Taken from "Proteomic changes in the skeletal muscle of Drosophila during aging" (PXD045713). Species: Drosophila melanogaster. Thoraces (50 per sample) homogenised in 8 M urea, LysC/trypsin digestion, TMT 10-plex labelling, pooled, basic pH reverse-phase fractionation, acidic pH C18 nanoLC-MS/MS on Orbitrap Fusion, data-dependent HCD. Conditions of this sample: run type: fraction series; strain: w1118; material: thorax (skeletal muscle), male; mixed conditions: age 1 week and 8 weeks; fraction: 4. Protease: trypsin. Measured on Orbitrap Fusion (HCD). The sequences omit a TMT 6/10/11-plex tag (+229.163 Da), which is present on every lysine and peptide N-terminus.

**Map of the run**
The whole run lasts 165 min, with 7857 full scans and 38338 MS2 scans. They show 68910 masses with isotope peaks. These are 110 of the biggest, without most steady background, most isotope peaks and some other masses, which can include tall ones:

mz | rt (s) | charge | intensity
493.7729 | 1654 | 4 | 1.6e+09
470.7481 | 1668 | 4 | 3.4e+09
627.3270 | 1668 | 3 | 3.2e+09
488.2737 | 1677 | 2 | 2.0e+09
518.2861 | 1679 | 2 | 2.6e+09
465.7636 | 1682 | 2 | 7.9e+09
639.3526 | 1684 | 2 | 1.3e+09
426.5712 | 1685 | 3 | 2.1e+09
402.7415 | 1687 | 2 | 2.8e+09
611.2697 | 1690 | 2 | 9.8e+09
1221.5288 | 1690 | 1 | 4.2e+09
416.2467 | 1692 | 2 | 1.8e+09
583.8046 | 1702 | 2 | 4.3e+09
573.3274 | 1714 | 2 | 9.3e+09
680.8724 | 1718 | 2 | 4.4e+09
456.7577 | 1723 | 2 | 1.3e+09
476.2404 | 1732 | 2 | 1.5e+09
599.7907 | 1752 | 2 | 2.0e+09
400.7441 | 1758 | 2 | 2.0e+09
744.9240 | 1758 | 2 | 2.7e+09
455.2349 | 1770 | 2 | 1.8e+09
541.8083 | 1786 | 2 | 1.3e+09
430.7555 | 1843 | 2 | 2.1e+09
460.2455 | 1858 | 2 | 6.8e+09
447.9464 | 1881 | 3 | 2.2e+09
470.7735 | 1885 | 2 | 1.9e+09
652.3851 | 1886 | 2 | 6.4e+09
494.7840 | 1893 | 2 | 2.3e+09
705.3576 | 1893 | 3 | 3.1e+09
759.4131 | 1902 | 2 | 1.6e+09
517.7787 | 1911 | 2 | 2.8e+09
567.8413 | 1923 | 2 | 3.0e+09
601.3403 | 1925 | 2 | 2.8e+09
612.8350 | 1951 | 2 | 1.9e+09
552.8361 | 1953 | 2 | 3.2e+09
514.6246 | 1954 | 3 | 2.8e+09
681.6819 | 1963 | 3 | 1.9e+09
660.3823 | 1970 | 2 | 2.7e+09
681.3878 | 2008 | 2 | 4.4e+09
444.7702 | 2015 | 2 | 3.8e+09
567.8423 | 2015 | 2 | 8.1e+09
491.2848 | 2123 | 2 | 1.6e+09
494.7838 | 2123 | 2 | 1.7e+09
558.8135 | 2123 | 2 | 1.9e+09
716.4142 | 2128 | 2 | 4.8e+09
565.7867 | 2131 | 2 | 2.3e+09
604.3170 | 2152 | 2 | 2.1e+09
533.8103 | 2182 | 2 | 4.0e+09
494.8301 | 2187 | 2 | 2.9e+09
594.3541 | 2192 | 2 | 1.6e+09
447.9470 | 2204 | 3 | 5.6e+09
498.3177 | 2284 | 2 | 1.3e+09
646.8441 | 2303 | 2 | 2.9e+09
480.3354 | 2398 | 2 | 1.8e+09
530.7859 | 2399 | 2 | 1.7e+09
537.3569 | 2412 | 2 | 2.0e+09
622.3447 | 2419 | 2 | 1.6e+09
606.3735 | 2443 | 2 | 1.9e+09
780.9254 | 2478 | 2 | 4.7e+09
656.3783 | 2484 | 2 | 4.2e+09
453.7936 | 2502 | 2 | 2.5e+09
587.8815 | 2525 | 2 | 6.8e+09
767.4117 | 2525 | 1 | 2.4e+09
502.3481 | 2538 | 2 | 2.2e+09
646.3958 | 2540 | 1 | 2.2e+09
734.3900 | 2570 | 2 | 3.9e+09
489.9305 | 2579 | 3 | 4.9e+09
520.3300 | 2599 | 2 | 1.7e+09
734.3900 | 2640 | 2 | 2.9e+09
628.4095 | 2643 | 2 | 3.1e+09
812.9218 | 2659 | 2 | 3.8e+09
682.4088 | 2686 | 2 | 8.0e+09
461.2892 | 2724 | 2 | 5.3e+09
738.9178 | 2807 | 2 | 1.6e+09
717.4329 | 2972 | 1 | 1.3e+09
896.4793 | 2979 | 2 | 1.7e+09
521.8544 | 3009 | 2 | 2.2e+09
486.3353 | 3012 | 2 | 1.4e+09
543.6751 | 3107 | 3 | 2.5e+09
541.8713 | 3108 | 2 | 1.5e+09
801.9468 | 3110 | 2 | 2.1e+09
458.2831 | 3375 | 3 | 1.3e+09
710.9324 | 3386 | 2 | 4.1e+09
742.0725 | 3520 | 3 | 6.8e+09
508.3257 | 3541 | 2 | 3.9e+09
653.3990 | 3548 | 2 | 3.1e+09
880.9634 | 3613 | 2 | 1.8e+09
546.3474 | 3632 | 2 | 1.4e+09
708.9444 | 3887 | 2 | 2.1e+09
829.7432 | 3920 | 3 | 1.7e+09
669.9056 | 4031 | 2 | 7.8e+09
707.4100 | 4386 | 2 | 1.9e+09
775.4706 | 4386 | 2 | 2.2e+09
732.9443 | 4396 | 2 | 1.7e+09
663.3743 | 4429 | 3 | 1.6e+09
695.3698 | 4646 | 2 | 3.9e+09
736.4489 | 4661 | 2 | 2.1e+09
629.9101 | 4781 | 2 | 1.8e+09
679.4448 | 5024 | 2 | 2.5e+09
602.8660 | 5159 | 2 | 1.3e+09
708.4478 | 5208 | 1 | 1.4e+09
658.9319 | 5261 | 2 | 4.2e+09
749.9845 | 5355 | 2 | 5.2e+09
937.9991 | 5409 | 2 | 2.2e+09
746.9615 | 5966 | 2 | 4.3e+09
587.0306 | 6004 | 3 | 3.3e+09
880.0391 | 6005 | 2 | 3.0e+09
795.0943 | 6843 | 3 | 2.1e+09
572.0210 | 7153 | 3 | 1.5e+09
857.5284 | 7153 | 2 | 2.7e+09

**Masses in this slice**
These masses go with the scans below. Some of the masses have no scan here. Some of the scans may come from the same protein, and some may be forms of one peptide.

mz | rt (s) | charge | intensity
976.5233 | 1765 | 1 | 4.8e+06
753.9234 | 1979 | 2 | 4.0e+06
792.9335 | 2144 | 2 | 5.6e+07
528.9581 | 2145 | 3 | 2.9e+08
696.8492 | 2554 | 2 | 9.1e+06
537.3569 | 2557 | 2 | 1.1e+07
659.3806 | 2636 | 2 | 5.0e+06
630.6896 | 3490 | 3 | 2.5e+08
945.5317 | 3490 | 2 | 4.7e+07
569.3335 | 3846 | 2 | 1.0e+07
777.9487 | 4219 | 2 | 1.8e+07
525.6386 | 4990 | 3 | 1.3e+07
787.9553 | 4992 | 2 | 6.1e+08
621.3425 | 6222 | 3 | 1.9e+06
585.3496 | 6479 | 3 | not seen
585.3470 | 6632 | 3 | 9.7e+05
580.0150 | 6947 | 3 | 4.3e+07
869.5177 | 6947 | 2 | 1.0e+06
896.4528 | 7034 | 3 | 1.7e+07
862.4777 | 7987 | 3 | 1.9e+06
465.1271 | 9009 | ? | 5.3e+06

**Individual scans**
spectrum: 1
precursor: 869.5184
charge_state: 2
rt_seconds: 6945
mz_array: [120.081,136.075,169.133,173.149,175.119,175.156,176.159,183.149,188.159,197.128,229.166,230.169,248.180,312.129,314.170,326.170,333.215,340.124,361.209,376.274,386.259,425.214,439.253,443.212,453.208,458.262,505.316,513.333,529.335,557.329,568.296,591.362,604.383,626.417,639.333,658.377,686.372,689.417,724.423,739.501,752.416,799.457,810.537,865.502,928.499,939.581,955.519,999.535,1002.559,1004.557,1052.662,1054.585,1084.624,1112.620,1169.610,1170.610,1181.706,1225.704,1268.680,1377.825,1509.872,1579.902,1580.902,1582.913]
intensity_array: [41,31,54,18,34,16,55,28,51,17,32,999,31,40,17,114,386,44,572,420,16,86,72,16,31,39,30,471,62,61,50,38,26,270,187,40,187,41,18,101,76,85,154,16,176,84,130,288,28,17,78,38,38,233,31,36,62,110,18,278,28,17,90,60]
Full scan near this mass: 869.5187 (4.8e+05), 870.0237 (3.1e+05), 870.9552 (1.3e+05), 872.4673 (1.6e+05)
Ion assignments: y1 376.274 | y2 513.333 | y3 626.417 | y4 739.501 | y5 810.537 | y6 939.581 | y7 1052.662 | y8 1181.706 | y8++ 591.362 | y10 1377.825 | y10++ 689.417 | b1 361.209 | b2 458.262 | b3 557.329 | b4 686.372 | b5 799.457 | b6 928.499 | b7 999.535 | b8 1112.620 | b9 1225.704 | a1 333.215 | a3 529.335 | a4 658.377 | a8 1084.624 | int PV-CO 169.133 | int PV 197.128 | int LEA 314.170 | int PVE 326.170 | int PVEL 439.253 | int ELEA 443.212 | int PVELE 568.296 | int PVELEA 639.333 | intact tag 230.169
First choice: MPVELEAILHK
Certainty: 0.99
From: Trehalose 6-phosphate phosphatase (Tpp, C9QPE7)

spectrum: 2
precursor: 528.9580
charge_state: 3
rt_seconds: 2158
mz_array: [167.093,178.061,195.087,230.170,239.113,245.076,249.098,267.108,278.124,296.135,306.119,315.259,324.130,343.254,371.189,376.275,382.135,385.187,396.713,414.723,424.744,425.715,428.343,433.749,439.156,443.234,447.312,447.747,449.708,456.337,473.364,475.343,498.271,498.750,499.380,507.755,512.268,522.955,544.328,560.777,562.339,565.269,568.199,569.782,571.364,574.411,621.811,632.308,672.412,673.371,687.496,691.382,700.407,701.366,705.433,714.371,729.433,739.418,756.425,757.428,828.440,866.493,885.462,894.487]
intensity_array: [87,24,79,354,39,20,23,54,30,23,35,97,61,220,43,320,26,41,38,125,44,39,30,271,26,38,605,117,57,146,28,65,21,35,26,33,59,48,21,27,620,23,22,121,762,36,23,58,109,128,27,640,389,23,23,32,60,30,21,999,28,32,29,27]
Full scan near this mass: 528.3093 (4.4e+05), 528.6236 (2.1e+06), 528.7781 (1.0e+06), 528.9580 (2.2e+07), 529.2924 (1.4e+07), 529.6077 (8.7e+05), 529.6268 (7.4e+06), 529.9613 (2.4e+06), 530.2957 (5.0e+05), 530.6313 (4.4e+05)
Ion assignments: y1 376.275 | y2 447.312 | y3 562.339 | y4 691.382 | y5 828.440 | y5++ 414.723 | y6 885.462 | y6++ 443.234 | y7++ 507.755 | y8++ 565.269 | y9++ 621.811 | b1 343.254 | b2 456.337 | b3 571.364 | b4 700.407 | b5 757.428 | b6 894.487 | b6++ 447.747 | b7++ 512.268 | b8++ 569.782 | y3-H2O 544.328 | y4-H2O 673.371 | y7-H2O++ 498.750 | b5-H2O 739.418 | b8-H2O++ 560.777 | a1 315.259 | a2 428.343 | a4 672.412 | a5 729.433 | a6 866.493 | parent-H2O+++ 522.955 | int GH-CO 167.093 | int GH 195.087 | int HE-CO 239.113 | int DE 245.076 | int HE-H2O 249.098 | int HE 267.108 | int EGH-H2O 306.119 | int EGH 324.130 | int HED 382.135 | int DEGH 439.156 | intact tag 230.170
First choice: LIDEGHEDAK
Certainty: 0.99
From: Spectrin beta chain (beta-Spec, Q00963)

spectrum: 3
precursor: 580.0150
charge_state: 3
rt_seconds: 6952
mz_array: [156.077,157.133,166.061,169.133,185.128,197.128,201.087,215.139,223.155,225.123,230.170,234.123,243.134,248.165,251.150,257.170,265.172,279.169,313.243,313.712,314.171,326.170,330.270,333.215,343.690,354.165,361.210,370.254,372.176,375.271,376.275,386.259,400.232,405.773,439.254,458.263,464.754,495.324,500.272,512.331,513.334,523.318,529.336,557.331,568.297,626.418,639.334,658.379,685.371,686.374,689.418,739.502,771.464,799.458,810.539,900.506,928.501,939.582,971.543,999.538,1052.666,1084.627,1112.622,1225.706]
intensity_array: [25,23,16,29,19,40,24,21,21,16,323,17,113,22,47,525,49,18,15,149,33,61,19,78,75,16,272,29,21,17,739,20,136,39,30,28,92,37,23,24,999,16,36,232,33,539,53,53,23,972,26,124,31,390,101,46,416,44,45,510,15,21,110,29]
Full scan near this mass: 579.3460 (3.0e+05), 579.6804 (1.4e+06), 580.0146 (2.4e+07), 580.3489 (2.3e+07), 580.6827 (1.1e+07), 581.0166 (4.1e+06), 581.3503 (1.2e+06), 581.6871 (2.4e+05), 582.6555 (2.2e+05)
Same neutral mass as scan 1, at another charge and at about the same time. Recurring here: that scan's y1, y2, y3, y4, y5, y6, y7 and y10++.
Ion assignments: y1 376.275 | y2 513.334 | y2++ 257.170 | y3 626.418 | y3++ 313.712 | y4 739.502 | y4++ 370.254 | y5 810.539 | y5++ 405.773 | y6 939.582 | y7 1052.666 | y10++ 689.418 | b1 361.210 | b2 458.263 | b3 557.331 | b4 686.374 | b5 799.458 | b6 928.501 | b7 999.538 | b8 1112.622 | b9 1225.706 | y2-H2O 495.324 | a1 333.215 | a3 529.336 | a4 658.379 | a5 771.464 | a6 900.506 | a7 971.543 | a8 1084.627 | int AI-CO 157.133 | int PV-CO 169.133 | int AI 185.128 | int PV 197.128 | int EA 201.087 | int EL-CO 215.139 | int LH-CO 223.155 | int EL-H2O 225.123 | int EL 243.134 | int LH 251.150 | int LEA 314.171 | int PVE 326.170 | int ELE-H2O 354.165 | int ELE 372.176 | int PVEL 439.254 | int PVELE 568.297 | int PVELEA 639.334 | intact tag 230.170
First choice: MPVELEAILHK
Certainty: 0.99
From: Trehalose 6-phosphate phosphatase (Tpp, C9QPE7)

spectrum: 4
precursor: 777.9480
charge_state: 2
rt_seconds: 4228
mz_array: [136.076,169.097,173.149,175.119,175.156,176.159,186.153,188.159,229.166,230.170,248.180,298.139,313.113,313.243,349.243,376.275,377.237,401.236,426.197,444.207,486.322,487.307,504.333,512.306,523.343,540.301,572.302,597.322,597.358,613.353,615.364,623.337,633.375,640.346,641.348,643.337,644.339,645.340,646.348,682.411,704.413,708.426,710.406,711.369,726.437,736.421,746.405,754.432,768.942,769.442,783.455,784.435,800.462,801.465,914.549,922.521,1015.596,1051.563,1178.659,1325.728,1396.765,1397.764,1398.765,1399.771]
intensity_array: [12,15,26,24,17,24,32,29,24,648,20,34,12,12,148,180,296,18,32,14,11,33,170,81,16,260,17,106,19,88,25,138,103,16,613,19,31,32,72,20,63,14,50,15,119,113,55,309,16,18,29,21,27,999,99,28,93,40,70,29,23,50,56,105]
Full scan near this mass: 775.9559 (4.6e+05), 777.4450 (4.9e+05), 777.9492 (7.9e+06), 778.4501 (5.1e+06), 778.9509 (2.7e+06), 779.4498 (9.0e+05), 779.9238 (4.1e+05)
Ion assignments: y1 376.275 | y2 504.333 | y3 633.375 | y4 704.413 | y5 801.465 | y5++ 401.236 | y6 914.549 | y7 1015.596 | y8 1178.659 | b1 377.237 | b2 540.301 | b3 641.348 | b4 754.432 | b6 922.521 | b7 1051.563 | y2-H2O 486.322 | y2-NH3 487.307 | y3-H2O 615.364 | y5-H2O 783.455 | y5-NH3 784.435 | b3-H2O 623.337 | b4-H2O 736.421 | a1 349.243 | a2 512.306 | a3 613.353 | a4 726.437 | parent-H2O++ 768.942 | parent-NH3++ 769.442 | int PA 169.097 | int PAE 298.139 | int PAEQ 426.197 | immonium Y 136.076 | intact tag 230.170
First choice: FYTIPAEQK
Certainty: 0.99
From: Small ribosomal subunit protein mS29 (mRpS29, Q9W253)

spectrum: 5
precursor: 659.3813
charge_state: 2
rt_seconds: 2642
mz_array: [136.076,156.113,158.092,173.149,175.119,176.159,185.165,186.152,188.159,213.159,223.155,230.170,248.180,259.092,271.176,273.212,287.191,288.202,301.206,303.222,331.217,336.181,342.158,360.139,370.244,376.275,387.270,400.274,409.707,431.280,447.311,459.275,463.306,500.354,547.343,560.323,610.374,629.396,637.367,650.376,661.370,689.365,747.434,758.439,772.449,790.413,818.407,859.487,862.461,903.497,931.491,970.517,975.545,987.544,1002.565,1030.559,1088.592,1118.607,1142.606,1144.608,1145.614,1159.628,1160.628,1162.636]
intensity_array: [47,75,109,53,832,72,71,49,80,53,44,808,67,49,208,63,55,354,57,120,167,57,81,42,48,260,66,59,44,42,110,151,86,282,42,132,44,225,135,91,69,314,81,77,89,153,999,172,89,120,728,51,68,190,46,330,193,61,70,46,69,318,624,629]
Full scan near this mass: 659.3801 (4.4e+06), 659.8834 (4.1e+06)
Ion assignments: y1 175.119 | y2 288.202 | y3 387.270 | y4 500.354 | y5 629.396 | y6 758.439 | y7 859.487 | y8 987.544 | b1 331.217 | b2 459.275 | b3 560.323 | b4 689.365 | b5 818.407 | b6 931.491 | b7 1030.559 | y1-NH3 158.092 | y2-NH3 271.176 | y3-NH3 370.244 | y8-NH3 970.517 | a1 303.222 | a2 431.280 | a4 661.370 | a5 790.413 | a6 903.497 | a7 1002.565 | parent-H2O++ 650.376 | int LV-CO 185.165 | int LV 213.159 | int EE 259.092 | int TEE 360.139 | intact tag 230.170
First choice: TQTEELVIR
Certainty: 0.99
From: Neurexin 1 (Nrx-1, Q3KN41)

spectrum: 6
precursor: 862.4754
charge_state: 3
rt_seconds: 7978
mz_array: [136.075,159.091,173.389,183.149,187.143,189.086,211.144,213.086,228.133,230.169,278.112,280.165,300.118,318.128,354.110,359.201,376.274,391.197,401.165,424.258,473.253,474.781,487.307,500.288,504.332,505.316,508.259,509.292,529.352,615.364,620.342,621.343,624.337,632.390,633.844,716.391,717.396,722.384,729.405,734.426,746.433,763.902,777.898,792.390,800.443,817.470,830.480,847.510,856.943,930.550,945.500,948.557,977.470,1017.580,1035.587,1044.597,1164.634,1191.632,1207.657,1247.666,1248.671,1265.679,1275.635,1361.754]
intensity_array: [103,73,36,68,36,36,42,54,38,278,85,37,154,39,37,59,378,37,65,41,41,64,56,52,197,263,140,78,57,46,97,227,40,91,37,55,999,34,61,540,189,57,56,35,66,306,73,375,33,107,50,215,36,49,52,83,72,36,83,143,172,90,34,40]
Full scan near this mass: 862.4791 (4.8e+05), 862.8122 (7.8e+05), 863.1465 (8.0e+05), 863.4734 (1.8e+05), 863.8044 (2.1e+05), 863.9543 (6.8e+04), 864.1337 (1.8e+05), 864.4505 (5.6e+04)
Ion assignments: y1 376.274 | y2 504.332 | y3 632.390 | y4 746.433 | y5 817.470 | y6 930.550 | y7 1044.597 | y8 1207.657 | b2 508.259 | b3 621.343 | b4 734.426 | b5 847.510 | b6 948.557 | b7 1035.587 | b8 1164.634 | b9 1265.679 | y2-NH3 487.307 | y3-NH3 615.364 | y4-NH3 729.405 | y5-NH3 800.443 | b7-H2O 1017.580 | b9-H2O 1247.666 | int TS 189.086 | int NI 228.133 | int YN 278.112 | int TSE-H2O 300.118 | int TSE 318.128 | int IYN 391.197 | immonium Y 136.075 | intact tag 230.169 | b9-H2O iso1 1248.671
First choice: YDLILTSETIYNIANQQK
Certainty: 0.99
From: Histidine protein methyltransferase 1 homolog (Dmel\CG17219, Q9VQK8)

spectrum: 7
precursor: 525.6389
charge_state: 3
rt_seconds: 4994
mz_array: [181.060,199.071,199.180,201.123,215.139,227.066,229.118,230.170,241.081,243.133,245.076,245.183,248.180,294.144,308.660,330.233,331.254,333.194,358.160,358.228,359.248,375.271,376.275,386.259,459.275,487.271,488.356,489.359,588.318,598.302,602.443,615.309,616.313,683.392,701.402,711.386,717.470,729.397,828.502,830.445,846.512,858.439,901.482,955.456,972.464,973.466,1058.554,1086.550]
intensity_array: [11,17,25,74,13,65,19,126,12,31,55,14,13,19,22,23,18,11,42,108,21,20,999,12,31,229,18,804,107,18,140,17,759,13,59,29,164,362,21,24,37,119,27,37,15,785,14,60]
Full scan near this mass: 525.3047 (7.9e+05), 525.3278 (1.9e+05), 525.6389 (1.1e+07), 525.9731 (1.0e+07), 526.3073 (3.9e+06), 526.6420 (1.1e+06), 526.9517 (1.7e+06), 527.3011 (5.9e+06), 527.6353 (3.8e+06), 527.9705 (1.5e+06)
Ion assignments: y1 376.275 | y2 489.359 | y2++ 245.183 | y3 602.443 | y4 717.470 | y5 846.512 | b1 358.228 | b2 487.271 | b3 616.313 | b4 729.397 | b5 858.439 | b6 973.466 | b7 1086.550 | y1-NH3 359.248 | y5-H2O 828.502 | b3-H2O 598.302 | b4-H2O 711.386 | b6-H2O 955.456 | a1 330.233 | a2 459.275 | a3 588.318 | a4 701.402 | a5 830.445 | a7 1058.554 | int DL-CO 201.123 | int EL-CO 215.139 | int ED-H2O 227.066 | int DL 229.118 | int EL 243.133 | int ED 245.076 | int LED 358.160 | intact tag 230.170
First choice: QEELEDLIK
Certainty: 0.99
From: Paramyosin, short form (Prm, P35416)

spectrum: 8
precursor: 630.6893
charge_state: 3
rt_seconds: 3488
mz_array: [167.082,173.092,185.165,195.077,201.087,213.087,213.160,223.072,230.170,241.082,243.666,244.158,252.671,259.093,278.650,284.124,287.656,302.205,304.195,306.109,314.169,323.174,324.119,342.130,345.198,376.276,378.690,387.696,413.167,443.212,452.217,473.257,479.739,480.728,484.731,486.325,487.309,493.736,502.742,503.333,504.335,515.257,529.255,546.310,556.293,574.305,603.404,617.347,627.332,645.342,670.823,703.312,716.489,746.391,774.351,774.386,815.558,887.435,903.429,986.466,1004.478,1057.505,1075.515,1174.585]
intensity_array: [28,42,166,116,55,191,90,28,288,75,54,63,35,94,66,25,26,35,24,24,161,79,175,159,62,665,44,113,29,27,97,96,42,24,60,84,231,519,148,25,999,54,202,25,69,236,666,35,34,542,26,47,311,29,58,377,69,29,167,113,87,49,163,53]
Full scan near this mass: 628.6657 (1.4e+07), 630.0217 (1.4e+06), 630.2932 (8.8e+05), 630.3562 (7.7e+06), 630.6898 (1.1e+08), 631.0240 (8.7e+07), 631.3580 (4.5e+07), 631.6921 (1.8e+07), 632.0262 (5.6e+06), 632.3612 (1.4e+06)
Ion assignments: y1 376.276 | y2 504.335 | y2++ 252.671 | y3 603.404 | y3++ 302.205 | y4 716.489 | y5 815.558 | b1 345.198 | b2 473.257 | b3 574.305 | b4 645.342 | b5 774.386 | b6 903.429 | b7 1004.478 | b8 1075.515 | b9 1174.585 | y2-H2O 486.325 | y2-NH3 487.309 | y2-NH3++ 244.158 | b3-H2O 556.293 | b4-H2O 627.332 | b7-H2O 986.466 | b8-H2O 1057.505 | a3 546.310 | a4 617.347 | a5 746.391 | int TA 173.092 | int VL-CO 185.165 | int AE 201.087 | int VL 213.160 | int EE-H2O 241.082 | int EE 259.093 | intact tag 230.170
First choice: DQTAEETAVLVQK
Certainty: 0.99
From: Sorbitol dehydrogenase (Sord1, Q960H1)

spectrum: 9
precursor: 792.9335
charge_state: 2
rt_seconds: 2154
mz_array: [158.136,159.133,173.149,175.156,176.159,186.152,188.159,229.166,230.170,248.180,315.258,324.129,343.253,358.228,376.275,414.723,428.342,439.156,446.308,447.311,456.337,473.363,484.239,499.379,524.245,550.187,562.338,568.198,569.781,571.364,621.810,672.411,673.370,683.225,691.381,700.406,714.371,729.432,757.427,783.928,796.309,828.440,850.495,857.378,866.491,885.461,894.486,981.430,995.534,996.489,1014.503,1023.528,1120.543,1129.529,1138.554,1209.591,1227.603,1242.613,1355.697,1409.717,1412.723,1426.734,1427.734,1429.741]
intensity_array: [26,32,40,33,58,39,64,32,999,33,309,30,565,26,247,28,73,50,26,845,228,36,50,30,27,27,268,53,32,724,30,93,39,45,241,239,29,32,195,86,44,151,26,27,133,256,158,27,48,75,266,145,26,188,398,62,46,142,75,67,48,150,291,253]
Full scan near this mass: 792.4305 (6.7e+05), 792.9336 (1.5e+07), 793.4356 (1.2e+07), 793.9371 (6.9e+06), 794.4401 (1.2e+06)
The same neutral mass as scan 2, in a different charge state and at about the same time. Recurring here: scan 2's y1, y2, y3, y4, y5, y5++, y6 and y9++.
Ion assignments: y1 376.275 | y2 447.311 | y3 562.338 | y4 691.381 | y5 828.440 | y5++ 414.723 | y6 885.461 | y7 1014.503 | y8 1129.529 | y9 1242.613 | y9++ 621.810 | b1 343.253 | b2 456.337 | b3 571.364 | b4 700.406 | b5 757.427 | b6 894.486 | b7 1023.528 | b8 1138.554 | b8++ 569.781 | b9 1209.591 | y4-H2O 673.370 | y7-H2O 996.489 | b8-H2O 1120.543 | a1 315.258 | a2 428.342 | a4 672.411 | a5 729.432 | a6 866.491 | a7 995.534 | parent-H2O++ 783.928 | int EGH 324.129 | int DEGH 439.156 | intact tag 230.170
First choice: LIDEGHEDAK
Certainty: 0.99
From: Spectrin beta chain (beta-Spec, Q00963)

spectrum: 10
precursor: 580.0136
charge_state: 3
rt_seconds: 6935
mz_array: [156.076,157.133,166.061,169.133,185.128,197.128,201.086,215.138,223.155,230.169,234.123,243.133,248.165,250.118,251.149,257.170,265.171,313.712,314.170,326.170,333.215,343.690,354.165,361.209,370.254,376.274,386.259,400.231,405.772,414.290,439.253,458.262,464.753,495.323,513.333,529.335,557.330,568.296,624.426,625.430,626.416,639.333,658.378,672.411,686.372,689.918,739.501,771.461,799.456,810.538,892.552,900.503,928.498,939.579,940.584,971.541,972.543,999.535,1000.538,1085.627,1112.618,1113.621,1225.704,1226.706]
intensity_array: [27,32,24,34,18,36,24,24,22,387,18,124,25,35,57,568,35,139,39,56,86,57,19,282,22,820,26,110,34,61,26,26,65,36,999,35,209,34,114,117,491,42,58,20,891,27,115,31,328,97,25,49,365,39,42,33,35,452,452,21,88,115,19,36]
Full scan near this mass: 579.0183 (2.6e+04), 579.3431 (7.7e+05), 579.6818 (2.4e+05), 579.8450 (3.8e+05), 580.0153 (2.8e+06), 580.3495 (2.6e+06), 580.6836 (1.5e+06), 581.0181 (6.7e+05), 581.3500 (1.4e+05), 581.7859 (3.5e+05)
The same neutral mass as scan 1, at another charge and at about the same time. The peaks in common include that scan's b8, b9, y1, y2, y3, y4, y5 and y6.
Ion assignments: y1 376.274 | y2 513.333 | y2++ 257.170 | y3 626.416 | y3++ 313.712 | y4 739.501 | y4++ 370.254 | y5 810.538 | y5++ 405.772 | y6 939.579 | b1 361.209 | b2 458.262 | b3 557.330 | b4 686.372 | b5 799.456 | b6 928.498 | b7 999.535 | b8 1112.618 | b9 1225.704 | y2-H2O 495.323 | a1 333.215 | a3 529.335 | a4 658.378 | a5 771.461 | a6 900.503 | a7 971.541 | int AI-CO 157.133 | int PV-CO 169.133 | int AI 185.128 | int PV 197.128 | int EA 201.086 | int EL-CO 215.138 | int LH-CO 223.155 | int EL 243.133 | int LH 251.149 | int LEA 314.170 | int PVE 326.170 | int PVEL 439.253 | int PVELE 568.296 | int PVELEA 639.333 | intact tag 230.169 | y6 iso1 940.584 | a7 iso1 972.543 | b7 iso1 1000.538 | b8 iso1 1113.621
First choice: MPVELEAILHK
Certainty: 0.99
From: Trehalose 6-phosphate phosphatase (Tpp, C9QPE7)

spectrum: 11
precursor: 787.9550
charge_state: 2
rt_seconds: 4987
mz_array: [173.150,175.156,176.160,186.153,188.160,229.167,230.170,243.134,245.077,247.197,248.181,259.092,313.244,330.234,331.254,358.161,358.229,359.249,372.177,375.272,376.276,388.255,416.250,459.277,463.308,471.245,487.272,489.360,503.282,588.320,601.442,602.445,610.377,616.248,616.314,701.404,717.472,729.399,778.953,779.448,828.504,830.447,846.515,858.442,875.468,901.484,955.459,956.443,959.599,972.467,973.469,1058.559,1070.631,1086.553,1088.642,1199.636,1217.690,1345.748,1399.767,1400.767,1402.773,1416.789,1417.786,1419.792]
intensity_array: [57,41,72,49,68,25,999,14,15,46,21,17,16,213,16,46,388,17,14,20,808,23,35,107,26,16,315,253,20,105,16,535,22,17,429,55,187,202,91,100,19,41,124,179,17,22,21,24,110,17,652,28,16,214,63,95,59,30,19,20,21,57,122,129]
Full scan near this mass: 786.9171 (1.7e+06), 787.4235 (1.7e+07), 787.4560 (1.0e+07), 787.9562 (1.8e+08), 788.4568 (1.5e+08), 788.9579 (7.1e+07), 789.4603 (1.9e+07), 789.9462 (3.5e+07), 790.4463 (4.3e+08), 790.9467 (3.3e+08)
Same neutral mass as scan 7, in a different charge state and at about the same time. Shared peaks include scan 7's b5, b6, b7, y1, y2, y3, y4 and y5.
Ion assignments: y1 376.276 | y2 489.360 | y3 602.445 | y4 717.472 | y5 846.515 | y6 959.599 | y7 1088.642 | y8 1217.690 | b1 358.229 | b2 487.272 | b3 616.314 | b4 729.399 | b5 858.442 | b6 973.469 | b7 1086.553 | b8 1199.636 | y1-NH3 359.249 | y5-H2O 828.504 | y7-H2O 1070.631 | b6-H2O 955.459 | b6-NH3 956.443 | a1 330.234 | a2 459.277 | a3 588.320 | a4 701.404 | a5 830.447 | a7 1058.559 | parent-H2O++ 778.953 | parent-NH3++ 779.448 | int EL 243.134 | int ED 245.077 | int EE 259.092 | int LED 358.161 | int EEL 372.177 | int LEDL 471.245 | intact tag 230.170
First choice: QEELEDLIK
Certainty: 0.99
From: Paramyosin, short form (Prm, P35416)

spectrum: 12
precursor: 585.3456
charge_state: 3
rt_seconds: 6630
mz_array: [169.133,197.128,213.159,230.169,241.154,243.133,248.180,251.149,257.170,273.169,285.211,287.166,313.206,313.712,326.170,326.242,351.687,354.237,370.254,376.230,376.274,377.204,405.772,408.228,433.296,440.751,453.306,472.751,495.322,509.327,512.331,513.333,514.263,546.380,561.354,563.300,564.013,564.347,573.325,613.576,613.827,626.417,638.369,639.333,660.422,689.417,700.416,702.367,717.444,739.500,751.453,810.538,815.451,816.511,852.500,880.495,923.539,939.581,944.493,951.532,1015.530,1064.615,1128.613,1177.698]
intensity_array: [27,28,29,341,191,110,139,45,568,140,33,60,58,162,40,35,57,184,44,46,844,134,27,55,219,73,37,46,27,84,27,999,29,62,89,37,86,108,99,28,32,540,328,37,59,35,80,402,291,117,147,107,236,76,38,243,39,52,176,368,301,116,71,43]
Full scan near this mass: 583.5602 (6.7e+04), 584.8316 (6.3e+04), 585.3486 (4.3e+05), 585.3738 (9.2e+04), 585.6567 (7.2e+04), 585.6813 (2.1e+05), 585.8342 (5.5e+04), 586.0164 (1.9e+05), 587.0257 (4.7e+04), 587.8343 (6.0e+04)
Relative to scan 3, the neutral mass is about 15.99 Da heavier. Recurring here: that scan's y3, y3++, y4, y4++, y5, y5++, y6 and y10++. Shifted by that mass: that scan's b1 to 377.204, b3 to 573.325, b4 to 702.367, b5 to 815.451, b6 to 944.493.
Ion assignments: y1 376.274 | y2 513.333 | y2++ 257.170 | y3 626.417 | y3++ 313.712 | y4 739.500 | y4++ 370.254 | y5 810.538 | y5++ 405.772 | y6 939.581 | y10++ 689.417 | b1 377.204 | b3 573.325 | b4 702.367 | b5 815.451 | b6 944.493 | b7 1015.530 | b8 1128.613 | y2-H2O 495.322 | b3-CH4SO 509.327 | b4-CH4SO 638.369 | b5-CH4SO 751.453 | b6-CH4SO 880.495 | b7-CH4SO 951.532 | b8-CH4SO 1064.615 | b9-CH4SO 1177.698 | parent-CH4SO+++ 564.013 | int PV-CO 169.133 | int PV 197.128 | int EL 243.133 | int LH 251.149 | int PVE 326.170 | int PVELEA 639.333 | intact tag 230.169 | parent-CH4SO+++ iso1 564.347
First choice: M[+15.9949]PVELEAILHK
Certainty: 0.99
From: Trehalose 6-phosphate phosphatase (Tpp, C9QPE7)

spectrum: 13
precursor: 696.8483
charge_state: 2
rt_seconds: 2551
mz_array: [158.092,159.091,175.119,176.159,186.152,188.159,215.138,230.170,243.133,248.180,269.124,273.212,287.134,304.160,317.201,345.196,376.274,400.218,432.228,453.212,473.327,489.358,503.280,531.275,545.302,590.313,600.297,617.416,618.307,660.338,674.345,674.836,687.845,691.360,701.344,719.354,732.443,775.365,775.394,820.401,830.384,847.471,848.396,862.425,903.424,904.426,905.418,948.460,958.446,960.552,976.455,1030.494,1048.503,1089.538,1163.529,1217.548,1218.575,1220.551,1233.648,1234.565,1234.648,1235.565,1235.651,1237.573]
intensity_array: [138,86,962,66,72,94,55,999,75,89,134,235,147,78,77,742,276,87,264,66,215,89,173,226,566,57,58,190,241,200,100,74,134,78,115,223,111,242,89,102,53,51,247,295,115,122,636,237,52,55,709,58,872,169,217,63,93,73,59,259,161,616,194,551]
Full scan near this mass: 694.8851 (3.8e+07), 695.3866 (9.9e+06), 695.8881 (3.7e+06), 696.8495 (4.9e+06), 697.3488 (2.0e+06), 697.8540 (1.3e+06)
Ion assignments: y1 175.119 | y2 304.160 | y5 545.302 | y6 674.345 | y7 775.394 | y8 862.425 | y9 1048.503 | b1 345.196 | b2 531.275 | b3 618.307 | b4 719.354 | b5 848.396 | b6 905.418 | b7 976.455 | b8 1089.538 | b9 1218.575 | y1-NH3 158.092 | y2-NH3 287.134 | y3-NH3 400.218 | y9-H2O 1030.494 | b3-H2O 600.297 | b4-H2O 701.344 | b5-H2O 830.384 | b7-H2O 958.446 | a1 317.201 | a2 503.280 | a3 590.313 | a4 691.360 | a5 820.401 | a7 948.460 | parent-H2O++ 687.845 | int LE-CO 215.138 | int LE 243.133 | immonium W 159.091 | intact tag 230.170
First choice: DWSTEGALER
Certainty: 0.99
From: Carnosine N-methyltransferase unmet (unmet, Q9I7X6)

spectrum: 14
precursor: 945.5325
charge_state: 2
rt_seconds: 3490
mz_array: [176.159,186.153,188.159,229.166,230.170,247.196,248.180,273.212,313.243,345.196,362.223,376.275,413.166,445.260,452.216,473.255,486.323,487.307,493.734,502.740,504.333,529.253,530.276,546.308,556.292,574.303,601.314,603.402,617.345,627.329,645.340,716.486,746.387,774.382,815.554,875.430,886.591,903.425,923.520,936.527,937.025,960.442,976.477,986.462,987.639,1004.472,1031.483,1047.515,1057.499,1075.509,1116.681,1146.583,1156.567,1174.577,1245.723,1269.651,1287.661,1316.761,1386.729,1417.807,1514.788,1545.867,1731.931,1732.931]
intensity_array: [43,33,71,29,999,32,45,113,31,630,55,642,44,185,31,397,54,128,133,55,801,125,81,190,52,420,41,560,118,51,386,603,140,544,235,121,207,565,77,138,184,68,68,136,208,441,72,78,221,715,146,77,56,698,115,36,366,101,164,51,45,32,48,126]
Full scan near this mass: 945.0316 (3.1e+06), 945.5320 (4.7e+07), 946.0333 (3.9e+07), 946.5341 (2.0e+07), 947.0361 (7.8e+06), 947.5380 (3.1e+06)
Same neutral mass as scan 8, at another charge and at about the same time. Recurring here: that scan's b7, b8, b9, y1, y2, y3, y4 and y5.
Ion assignments: y1 376.275 | y2 504.333 | y3 603.402 | y4 716.486 | y5 815.554 | y6 886.591 | y7 987.639 | y8 1116.681 | y9 1245.723 | y10 1316.761 | y11 1417.807 | y12 1545.867 | b1 345.196 | b2 473.255 | b3 574.303 | b4 645.340 | b5 774.382 | b6 903.425 | b7 1004.472 | b8 1075.509 | b9 1174.577 | b10 1287.661 | b11 1386.729 | b12 1514.788 | y2-H2O 486.323 | y2-NH3 487.307 | b3-H2O 556.292 | b4-H2O 627.329 | b7-H2O 986.462 | b8-H2O 1057.499 | b9-H2O 1156.567 | b10-H2O 1269.651 | a2 445.260 | a3 546.308 | a4 617.345 | a5 746.387 | a6 875.430 | a7 976.477 | a8 1047.515 | a9 1146.583 | parent-H2O++ 936.527 | parent-NH3++ 937.025 | intact tag 230.170
First choice: DQTAEETAVLVQK
Certainty: 0.99
From: Sorbitol dehydrogenase (Sord1, Q960H1)

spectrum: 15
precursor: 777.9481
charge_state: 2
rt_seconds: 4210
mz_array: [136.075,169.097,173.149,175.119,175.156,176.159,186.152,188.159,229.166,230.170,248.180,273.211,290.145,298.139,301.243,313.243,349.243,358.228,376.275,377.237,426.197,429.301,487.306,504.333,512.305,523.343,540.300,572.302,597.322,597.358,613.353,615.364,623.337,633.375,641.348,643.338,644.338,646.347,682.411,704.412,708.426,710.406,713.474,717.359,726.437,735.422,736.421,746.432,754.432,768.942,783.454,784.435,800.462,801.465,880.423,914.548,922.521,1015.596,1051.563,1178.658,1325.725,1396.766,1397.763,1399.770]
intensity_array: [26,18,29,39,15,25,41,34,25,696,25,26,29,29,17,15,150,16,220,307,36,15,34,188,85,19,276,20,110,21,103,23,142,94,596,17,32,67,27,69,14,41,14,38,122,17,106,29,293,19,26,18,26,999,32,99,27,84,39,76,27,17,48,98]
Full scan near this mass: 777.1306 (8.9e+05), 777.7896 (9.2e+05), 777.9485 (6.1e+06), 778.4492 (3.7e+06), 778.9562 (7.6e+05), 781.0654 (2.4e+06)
Same precursor as scan 4 and at about the same time. Recurring here: scan 4's y1, y2, y3, y4, y5, y6, y7 and y8.
Ion assignments: y1 376.275 | y2 504.333 | y3 633.375 | y4 704.412 | y5 801.465 | y6 914.548 | y7 1015.596 | y8 1178.658 | b1 377.237 | b2 540.300 | b3 641.348 | b4 754.432 | b6 922.521 | b7 1051.563 | y2-NH3 487.306 | y3-H2O 615.364 | y5-H2O 783.454 | y5-NH3 784.435 | b3-H2O 623.337 | b4-H2O 736.421 | a1 349.243 | a2 512.305 | a3 613.353 | a4 726.437 | parent-H2O++ 768.942 | int PA 169.097 | int PAE 298.139 | int PAEQ 426.197 | immonium Y 136.075 | intact tag 230.170
First choice: FYTIPAEQK
Certainty: 0.99
From: Small ribosomal subunit protein mS29 (mRpS29, Q9W253)

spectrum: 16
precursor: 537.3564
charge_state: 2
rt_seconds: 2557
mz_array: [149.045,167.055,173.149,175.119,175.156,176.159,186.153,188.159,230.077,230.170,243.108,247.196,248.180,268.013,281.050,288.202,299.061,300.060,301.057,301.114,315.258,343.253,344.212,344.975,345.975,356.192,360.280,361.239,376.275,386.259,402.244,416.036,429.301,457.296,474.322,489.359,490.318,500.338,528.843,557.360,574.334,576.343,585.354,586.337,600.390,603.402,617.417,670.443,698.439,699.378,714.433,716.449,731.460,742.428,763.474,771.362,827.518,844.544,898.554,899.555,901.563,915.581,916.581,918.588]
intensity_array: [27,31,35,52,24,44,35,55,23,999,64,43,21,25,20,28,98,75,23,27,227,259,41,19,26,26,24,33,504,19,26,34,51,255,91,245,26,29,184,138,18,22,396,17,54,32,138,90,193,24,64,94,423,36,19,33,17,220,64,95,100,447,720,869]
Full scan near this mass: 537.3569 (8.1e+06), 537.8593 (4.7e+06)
Ion assignments: y1 376.275 | y2 489.359 | y4 617.417 | y6 731.460 | b1 343.253 | b3 457.296 | b5 585.354 | b6 698.439 | y4-NH3 600.390 | y6-NH3 714.433 | a1 315.258 | a3 429.301 | a5 557.360 | a6 670.443 | parent-NH3++ 528.843 | int GGGA 243.108 | intact tag 230.170
First choice: LGGGAIK
Certainty: 0.55
Other candidates: something unlisted [0.45]

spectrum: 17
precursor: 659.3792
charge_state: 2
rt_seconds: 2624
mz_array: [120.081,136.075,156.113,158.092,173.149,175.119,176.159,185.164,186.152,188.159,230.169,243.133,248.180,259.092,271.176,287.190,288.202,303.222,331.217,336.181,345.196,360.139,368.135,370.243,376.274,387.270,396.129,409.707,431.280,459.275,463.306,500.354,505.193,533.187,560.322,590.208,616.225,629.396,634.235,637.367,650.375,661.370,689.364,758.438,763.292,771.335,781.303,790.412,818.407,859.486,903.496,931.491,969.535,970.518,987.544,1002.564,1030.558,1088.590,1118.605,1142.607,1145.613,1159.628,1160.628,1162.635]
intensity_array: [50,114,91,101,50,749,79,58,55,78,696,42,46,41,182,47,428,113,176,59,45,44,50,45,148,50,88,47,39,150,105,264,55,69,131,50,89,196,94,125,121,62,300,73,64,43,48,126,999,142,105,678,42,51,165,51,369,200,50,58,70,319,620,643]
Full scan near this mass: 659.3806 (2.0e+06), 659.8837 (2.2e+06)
The same precursor as scan 5 and at about the same time. The peaks in common include that scan's y1, y2, y3, y4, y5, y6, y7 and y8.
Ion assignments: y1 175.119 | y2 288.202 | y3 387.270 | y4 500.354 | y5 629.396 | y6 758.438 | y7 859.486 | y8 987.544 | b1 331.217 | b2 459.275 | b3 560.322 | b4 689.364 | b5 818.407 | b6 931.491 | b7 1030.558 | y1-NH3 158.092 | y2-NH3 271.176 | y3-NH3 370.243 | y8-H2O 969.535 | y8-NH3 970.518 | a1 303.222 | a2 431.280 | a4 661.370 | a5 790.412 | a6 903.496 | a7 1002.564 | parent-H2O++ 650.375 | int EL 243.133 | int EE 259.092 | int TEE 360.139 | intact tag 230.169
First choice: TQTEELVIR
Certainty: 0.99
From: Neurexin 1 (Nrx-1, Q3KN41)

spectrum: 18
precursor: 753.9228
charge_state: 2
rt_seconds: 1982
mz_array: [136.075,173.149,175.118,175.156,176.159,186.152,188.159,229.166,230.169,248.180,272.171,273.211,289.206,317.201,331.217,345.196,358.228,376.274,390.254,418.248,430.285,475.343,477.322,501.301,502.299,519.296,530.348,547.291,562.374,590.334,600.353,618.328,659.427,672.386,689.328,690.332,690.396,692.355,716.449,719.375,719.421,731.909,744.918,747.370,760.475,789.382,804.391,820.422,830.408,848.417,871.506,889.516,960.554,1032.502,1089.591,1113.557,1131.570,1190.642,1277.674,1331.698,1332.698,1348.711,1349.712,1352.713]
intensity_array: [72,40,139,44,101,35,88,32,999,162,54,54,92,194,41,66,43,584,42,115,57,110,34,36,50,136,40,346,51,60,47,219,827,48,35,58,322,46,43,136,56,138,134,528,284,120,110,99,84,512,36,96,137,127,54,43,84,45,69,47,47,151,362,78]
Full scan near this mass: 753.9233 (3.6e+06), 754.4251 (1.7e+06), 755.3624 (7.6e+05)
Ion assignments: y1 376.274 | y2 475.343 | y3 562.374 | y4 659.427 | y5 760.475 | y6 889.516 | y7 960.554 | y8 1089.591 | y9 1190.642 | b1 317.201 | b2 418.248 | b3 547.291 | b4 618.328 | b5 747.370 | b6 848.417 | b8 1032.502 | b9 1131.570 | y6-H2O 871.506 | b6-H2O 830.408 | b9-H2O 1113.557 | a1 289.206 | a2 390.254 | a3 519.296 | a4 590.334 | a5 719.375 | a6 820.422 | parent-H2O++ 744.918 | intact tag 230.169
First choice: STEAETPSVK
Certainty: 0.99
From: RE01365p (nmdyn-D7, Q8SZV8)

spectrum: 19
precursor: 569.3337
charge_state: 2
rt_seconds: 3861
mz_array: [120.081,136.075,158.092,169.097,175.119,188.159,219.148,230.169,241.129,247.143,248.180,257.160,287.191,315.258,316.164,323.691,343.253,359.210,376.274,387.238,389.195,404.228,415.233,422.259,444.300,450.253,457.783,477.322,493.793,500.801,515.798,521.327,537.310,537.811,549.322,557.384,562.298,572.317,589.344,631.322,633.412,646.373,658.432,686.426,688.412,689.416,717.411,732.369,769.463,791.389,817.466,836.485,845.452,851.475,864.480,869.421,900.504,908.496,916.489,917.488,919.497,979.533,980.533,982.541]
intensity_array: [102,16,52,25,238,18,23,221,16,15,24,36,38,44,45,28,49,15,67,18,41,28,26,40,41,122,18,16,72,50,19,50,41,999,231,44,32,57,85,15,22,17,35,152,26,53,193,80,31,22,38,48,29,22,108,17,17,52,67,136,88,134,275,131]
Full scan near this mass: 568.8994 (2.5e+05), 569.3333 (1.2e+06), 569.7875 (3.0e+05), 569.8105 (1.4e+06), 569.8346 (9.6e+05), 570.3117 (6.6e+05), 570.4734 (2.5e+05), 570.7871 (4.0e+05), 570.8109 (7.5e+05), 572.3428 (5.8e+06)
Ion assignments: y1 175.119 | y5 589.344 | y6 688.412 | y7 851.475 | b1 287.191 | b2 450.253 | b3 549.322 | b4 646.373 | b5 717.411 | b6 864.480 | y1-NH3 158.092 | y2-NH3 257.160 | y3-NH3 404.228 | y5-NH3 572.317 | a2 422.259 | a3 521.327 | a5 689.416 | a6 836.485 | int PAF 316.164 | int VPAF 415.233 | immonium F 120.081 | immonium Y 136.075 | intact tag 230.169
First choice: GYVPAFVR
Certainty: 0.99
From: BcDNA.GH02431 (Dic1, Q9Y166)

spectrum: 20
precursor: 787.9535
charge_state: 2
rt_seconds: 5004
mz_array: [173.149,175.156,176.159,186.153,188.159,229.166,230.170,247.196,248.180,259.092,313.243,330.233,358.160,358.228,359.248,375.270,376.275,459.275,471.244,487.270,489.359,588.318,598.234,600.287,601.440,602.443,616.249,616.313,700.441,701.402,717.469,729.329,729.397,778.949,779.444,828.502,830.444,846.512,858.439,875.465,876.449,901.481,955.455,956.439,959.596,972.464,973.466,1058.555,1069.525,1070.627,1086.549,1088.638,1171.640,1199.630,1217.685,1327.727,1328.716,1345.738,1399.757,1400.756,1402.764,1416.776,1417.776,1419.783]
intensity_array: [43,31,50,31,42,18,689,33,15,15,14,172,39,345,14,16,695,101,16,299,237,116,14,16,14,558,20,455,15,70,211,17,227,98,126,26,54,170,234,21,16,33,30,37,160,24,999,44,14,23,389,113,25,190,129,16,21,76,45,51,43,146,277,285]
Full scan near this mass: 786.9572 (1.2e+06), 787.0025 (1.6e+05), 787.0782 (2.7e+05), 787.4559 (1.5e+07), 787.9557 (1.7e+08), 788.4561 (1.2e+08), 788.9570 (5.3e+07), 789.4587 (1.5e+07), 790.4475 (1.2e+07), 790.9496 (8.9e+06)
The same neutral mass as scan 7, at another charge and at about the same time. The peaks in common include scan 7's b5, b6, b7, y1, y2, y3, y4 and y5.
Ion assignments: y1 376.275 | y2 489.359 | y3 602.443 | y4 717.469 | y5 846.512 | y6 959.596 | y7 1088.638 | y8 1217.685 | b1 358.228 | b2 487.270 | b3 616.313 | b4 729.397 | b5 858.439 | b6 973.466 | b7 1086.549 | b8 1199.630 | y1-NH3 359.248 | y4-NH3 700.441 | y5-H2O 828.502 | y7-H2O 1070.627 | b6-H2O 955.455 | b6-NH3 956.439 | b7-NH3 1069.525 | a1 330.233 | a2 459.275 | a3 588.318 | a4 701.402 | a5 830.444 | a7 1058.555 | a8 1171.640 | parent-H2O++ 778.949 | parent-NH3++ 779.444 | int EE 259.092 | int LED 358.160 | int LEDL 471.244 | intact tag 230.170
First choice: QEELEDLIK
Certainty: 0.99
From: Paramyosin, short form (Prm, P35416)

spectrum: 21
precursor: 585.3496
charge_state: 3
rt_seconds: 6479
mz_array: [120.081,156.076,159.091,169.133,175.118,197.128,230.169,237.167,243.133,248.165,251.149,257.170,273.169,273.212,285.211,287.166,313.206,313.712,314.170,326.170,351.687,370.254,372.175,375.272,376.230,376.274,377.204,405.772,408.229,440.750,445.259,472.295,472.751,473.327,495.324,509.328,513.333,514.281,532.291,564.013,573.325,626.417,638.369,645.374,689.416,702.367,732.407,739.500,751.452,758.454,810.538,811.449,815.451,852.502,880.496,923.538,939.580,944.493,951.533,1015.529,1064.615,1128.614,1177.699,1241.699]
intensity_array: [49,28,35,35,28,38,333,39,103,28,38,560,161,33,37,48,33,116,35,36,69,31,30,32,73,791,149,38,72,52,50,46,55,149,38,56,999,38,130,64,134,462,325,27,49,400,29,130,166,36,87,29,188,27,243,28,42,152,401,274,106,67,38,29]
The same precursor as scan 12, but 3 min earlier. Shared peaks include that scan's y3, y3++, y4, y4++, y5, y5++, y6 and y10++.
Ion assignments: y1 376.274 | y2 513.333 | y2++ 257.170 | y3 626.417 | y3++ 313.712 | y4 739.500 | y4++ 370.254 | y5 810.538 | y5++ 405.772 | y6 939.580 | y10++ 689.416 | b1 377.204 | b3 573.325 | b4 702.367 | b5 815.451 | b6 944.493 | b7 1015.529 | b8 1128.614 | b9 1241.699 | y2-H2O 495.324 | b3-CH4SO 509.328 | b4-CH4SO 638.369 | b5-CH4SO 751.452 | b6-CH4SO 880.496 | b7-CH4SO 951.533 | b8-CH4SO 1064.615 | b9-CH4SO 1177.699 | parent-CH4SO+++ 564.013 | int PV-CO 169.133 | int PV 197.128 | int EL 243.133 | int LH 251.149 | int LEA 314.170 | int PVE 326.170 | int ELE 372.175 | intact tag 230.169
First choice: M[+15.9949]PVELEAILHK
Certainty: 0.90
From: Trehalose 6-phosphate phosphatase (Tpp, C9QPE7)

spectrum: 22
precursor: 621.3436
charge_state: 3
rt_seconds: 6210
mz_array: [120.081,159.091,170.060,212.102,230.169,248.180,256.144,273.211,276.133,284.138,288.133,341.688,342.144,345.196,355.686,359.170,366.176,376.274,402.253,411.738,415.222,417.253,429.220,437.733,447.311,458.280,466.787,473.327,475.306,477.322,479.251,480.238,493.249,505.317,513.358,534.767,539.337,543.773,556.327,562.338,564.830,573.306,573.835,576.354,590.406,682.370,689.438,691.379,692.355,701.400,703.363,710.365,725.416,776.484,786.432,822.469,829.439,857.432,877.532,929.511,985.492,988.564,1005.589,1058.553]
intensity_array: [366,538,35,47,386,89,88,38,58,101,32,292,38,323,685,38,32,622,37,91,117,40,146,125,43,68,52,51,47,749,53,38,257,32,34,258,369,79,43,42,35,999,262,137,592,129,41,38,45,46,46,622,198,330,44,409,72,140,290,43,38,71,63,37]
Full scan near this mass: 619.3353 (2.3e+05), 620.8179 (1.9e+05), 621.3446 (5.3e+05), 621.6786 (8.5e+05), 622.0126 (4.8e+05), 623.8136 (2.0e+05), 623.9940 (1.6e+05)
Ion assignments: y1 376.274 | y2 477.322 | y3 590.406 | y4 776.484 | y5 877.532 | y6 1005.589 | b1 345.196 | b2 458.280 | b3 573.306 | b4 710.365 | b4++ 355.686 | b5 857.432 | b5++ 429.220 | b6 985.492 | b6++ 493.249 | b7++ 543.773 | y6-NH3 988.564 | b4-H2O 692.355 | b7-H2O++ 534.767 | a4 682.370 | a5 829.439 | int FQ 276.133 | int TW 288.133 | int LDH 366.176 | immonium F 120.081 | immonium W 159.091 | intact tag 230.169
First choice: DLDHFQTWLTK
Certainty: 0.99
From: Spectrin beta chain (beta-Spec, Q00963)

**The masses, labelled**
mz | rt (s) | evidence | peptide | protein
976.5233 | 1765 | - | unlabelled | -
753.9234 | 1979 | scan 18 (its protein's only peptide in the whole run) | STEAETPSVK | nmdyn-D7 (rests on one peptide)
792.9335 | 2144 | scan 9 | LIDEGHEDAK | beta-Spec
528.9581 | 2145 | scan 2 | LIDEGHEDAK | beta-Spec
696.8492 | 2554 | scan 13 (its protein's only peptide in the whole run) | DWSTEGALER | unmet (rests on one peptide)
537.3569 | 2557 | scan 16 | LGGGAIK (uncertain) | -
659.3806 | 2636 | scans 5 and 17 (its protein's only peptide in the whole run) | TQTEELVIR | Nrx-1 (rests on one peptide)
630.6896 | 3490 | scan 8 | DQTAEETAVLVQK | Sord1
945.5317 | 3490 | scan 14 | DQTAEETAVLVQK | Sord1
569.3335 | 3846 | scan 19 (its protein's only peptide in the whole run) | GYVPAFVR | Dic1 (rests on one peptide)
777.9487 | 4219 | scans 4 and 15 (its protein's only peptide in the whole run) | FYTIPAEQK | mRpS29 (rests on one peptide)
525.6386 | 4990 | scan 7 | QEELEDLIK | Prm
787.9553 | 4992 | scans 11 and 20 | QEELEDLIK | Prm
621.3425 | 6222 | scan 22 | DLDHFQTWLTK | beta-Spec
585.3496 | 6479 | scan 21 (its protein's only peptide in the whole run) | M[+15.9949]PVELEAILHK | Tpp (rests on one peptide)
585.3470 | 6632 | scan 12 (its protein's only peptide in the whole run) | M[+15.9949]PVELEAILHK | Tpp (rests on one peptide)
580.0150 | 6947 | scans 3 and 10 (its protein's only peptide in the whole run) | MPVELEAILHK | Tpp (rests on one peptide)
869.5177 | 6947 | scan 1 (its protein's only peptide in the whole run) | MPVELEAILHK | Tpp (rests on one peptide)
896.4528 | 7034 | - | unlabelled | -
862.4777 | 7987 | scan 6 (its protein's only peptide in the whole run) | YDLILTSETIYNIANQQK | Histidine protein methyltransferase 1 homolog (Q9VQK8) (rests on one peptide)
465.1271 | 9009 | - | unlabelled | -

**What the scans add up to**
- Scans 2, 9 and 22: 2 peptides of Spectrin beta chain (beta-Spec, Q00963). These scans cover residues 1067-1077 and 1553-1562 of its 2291 residues.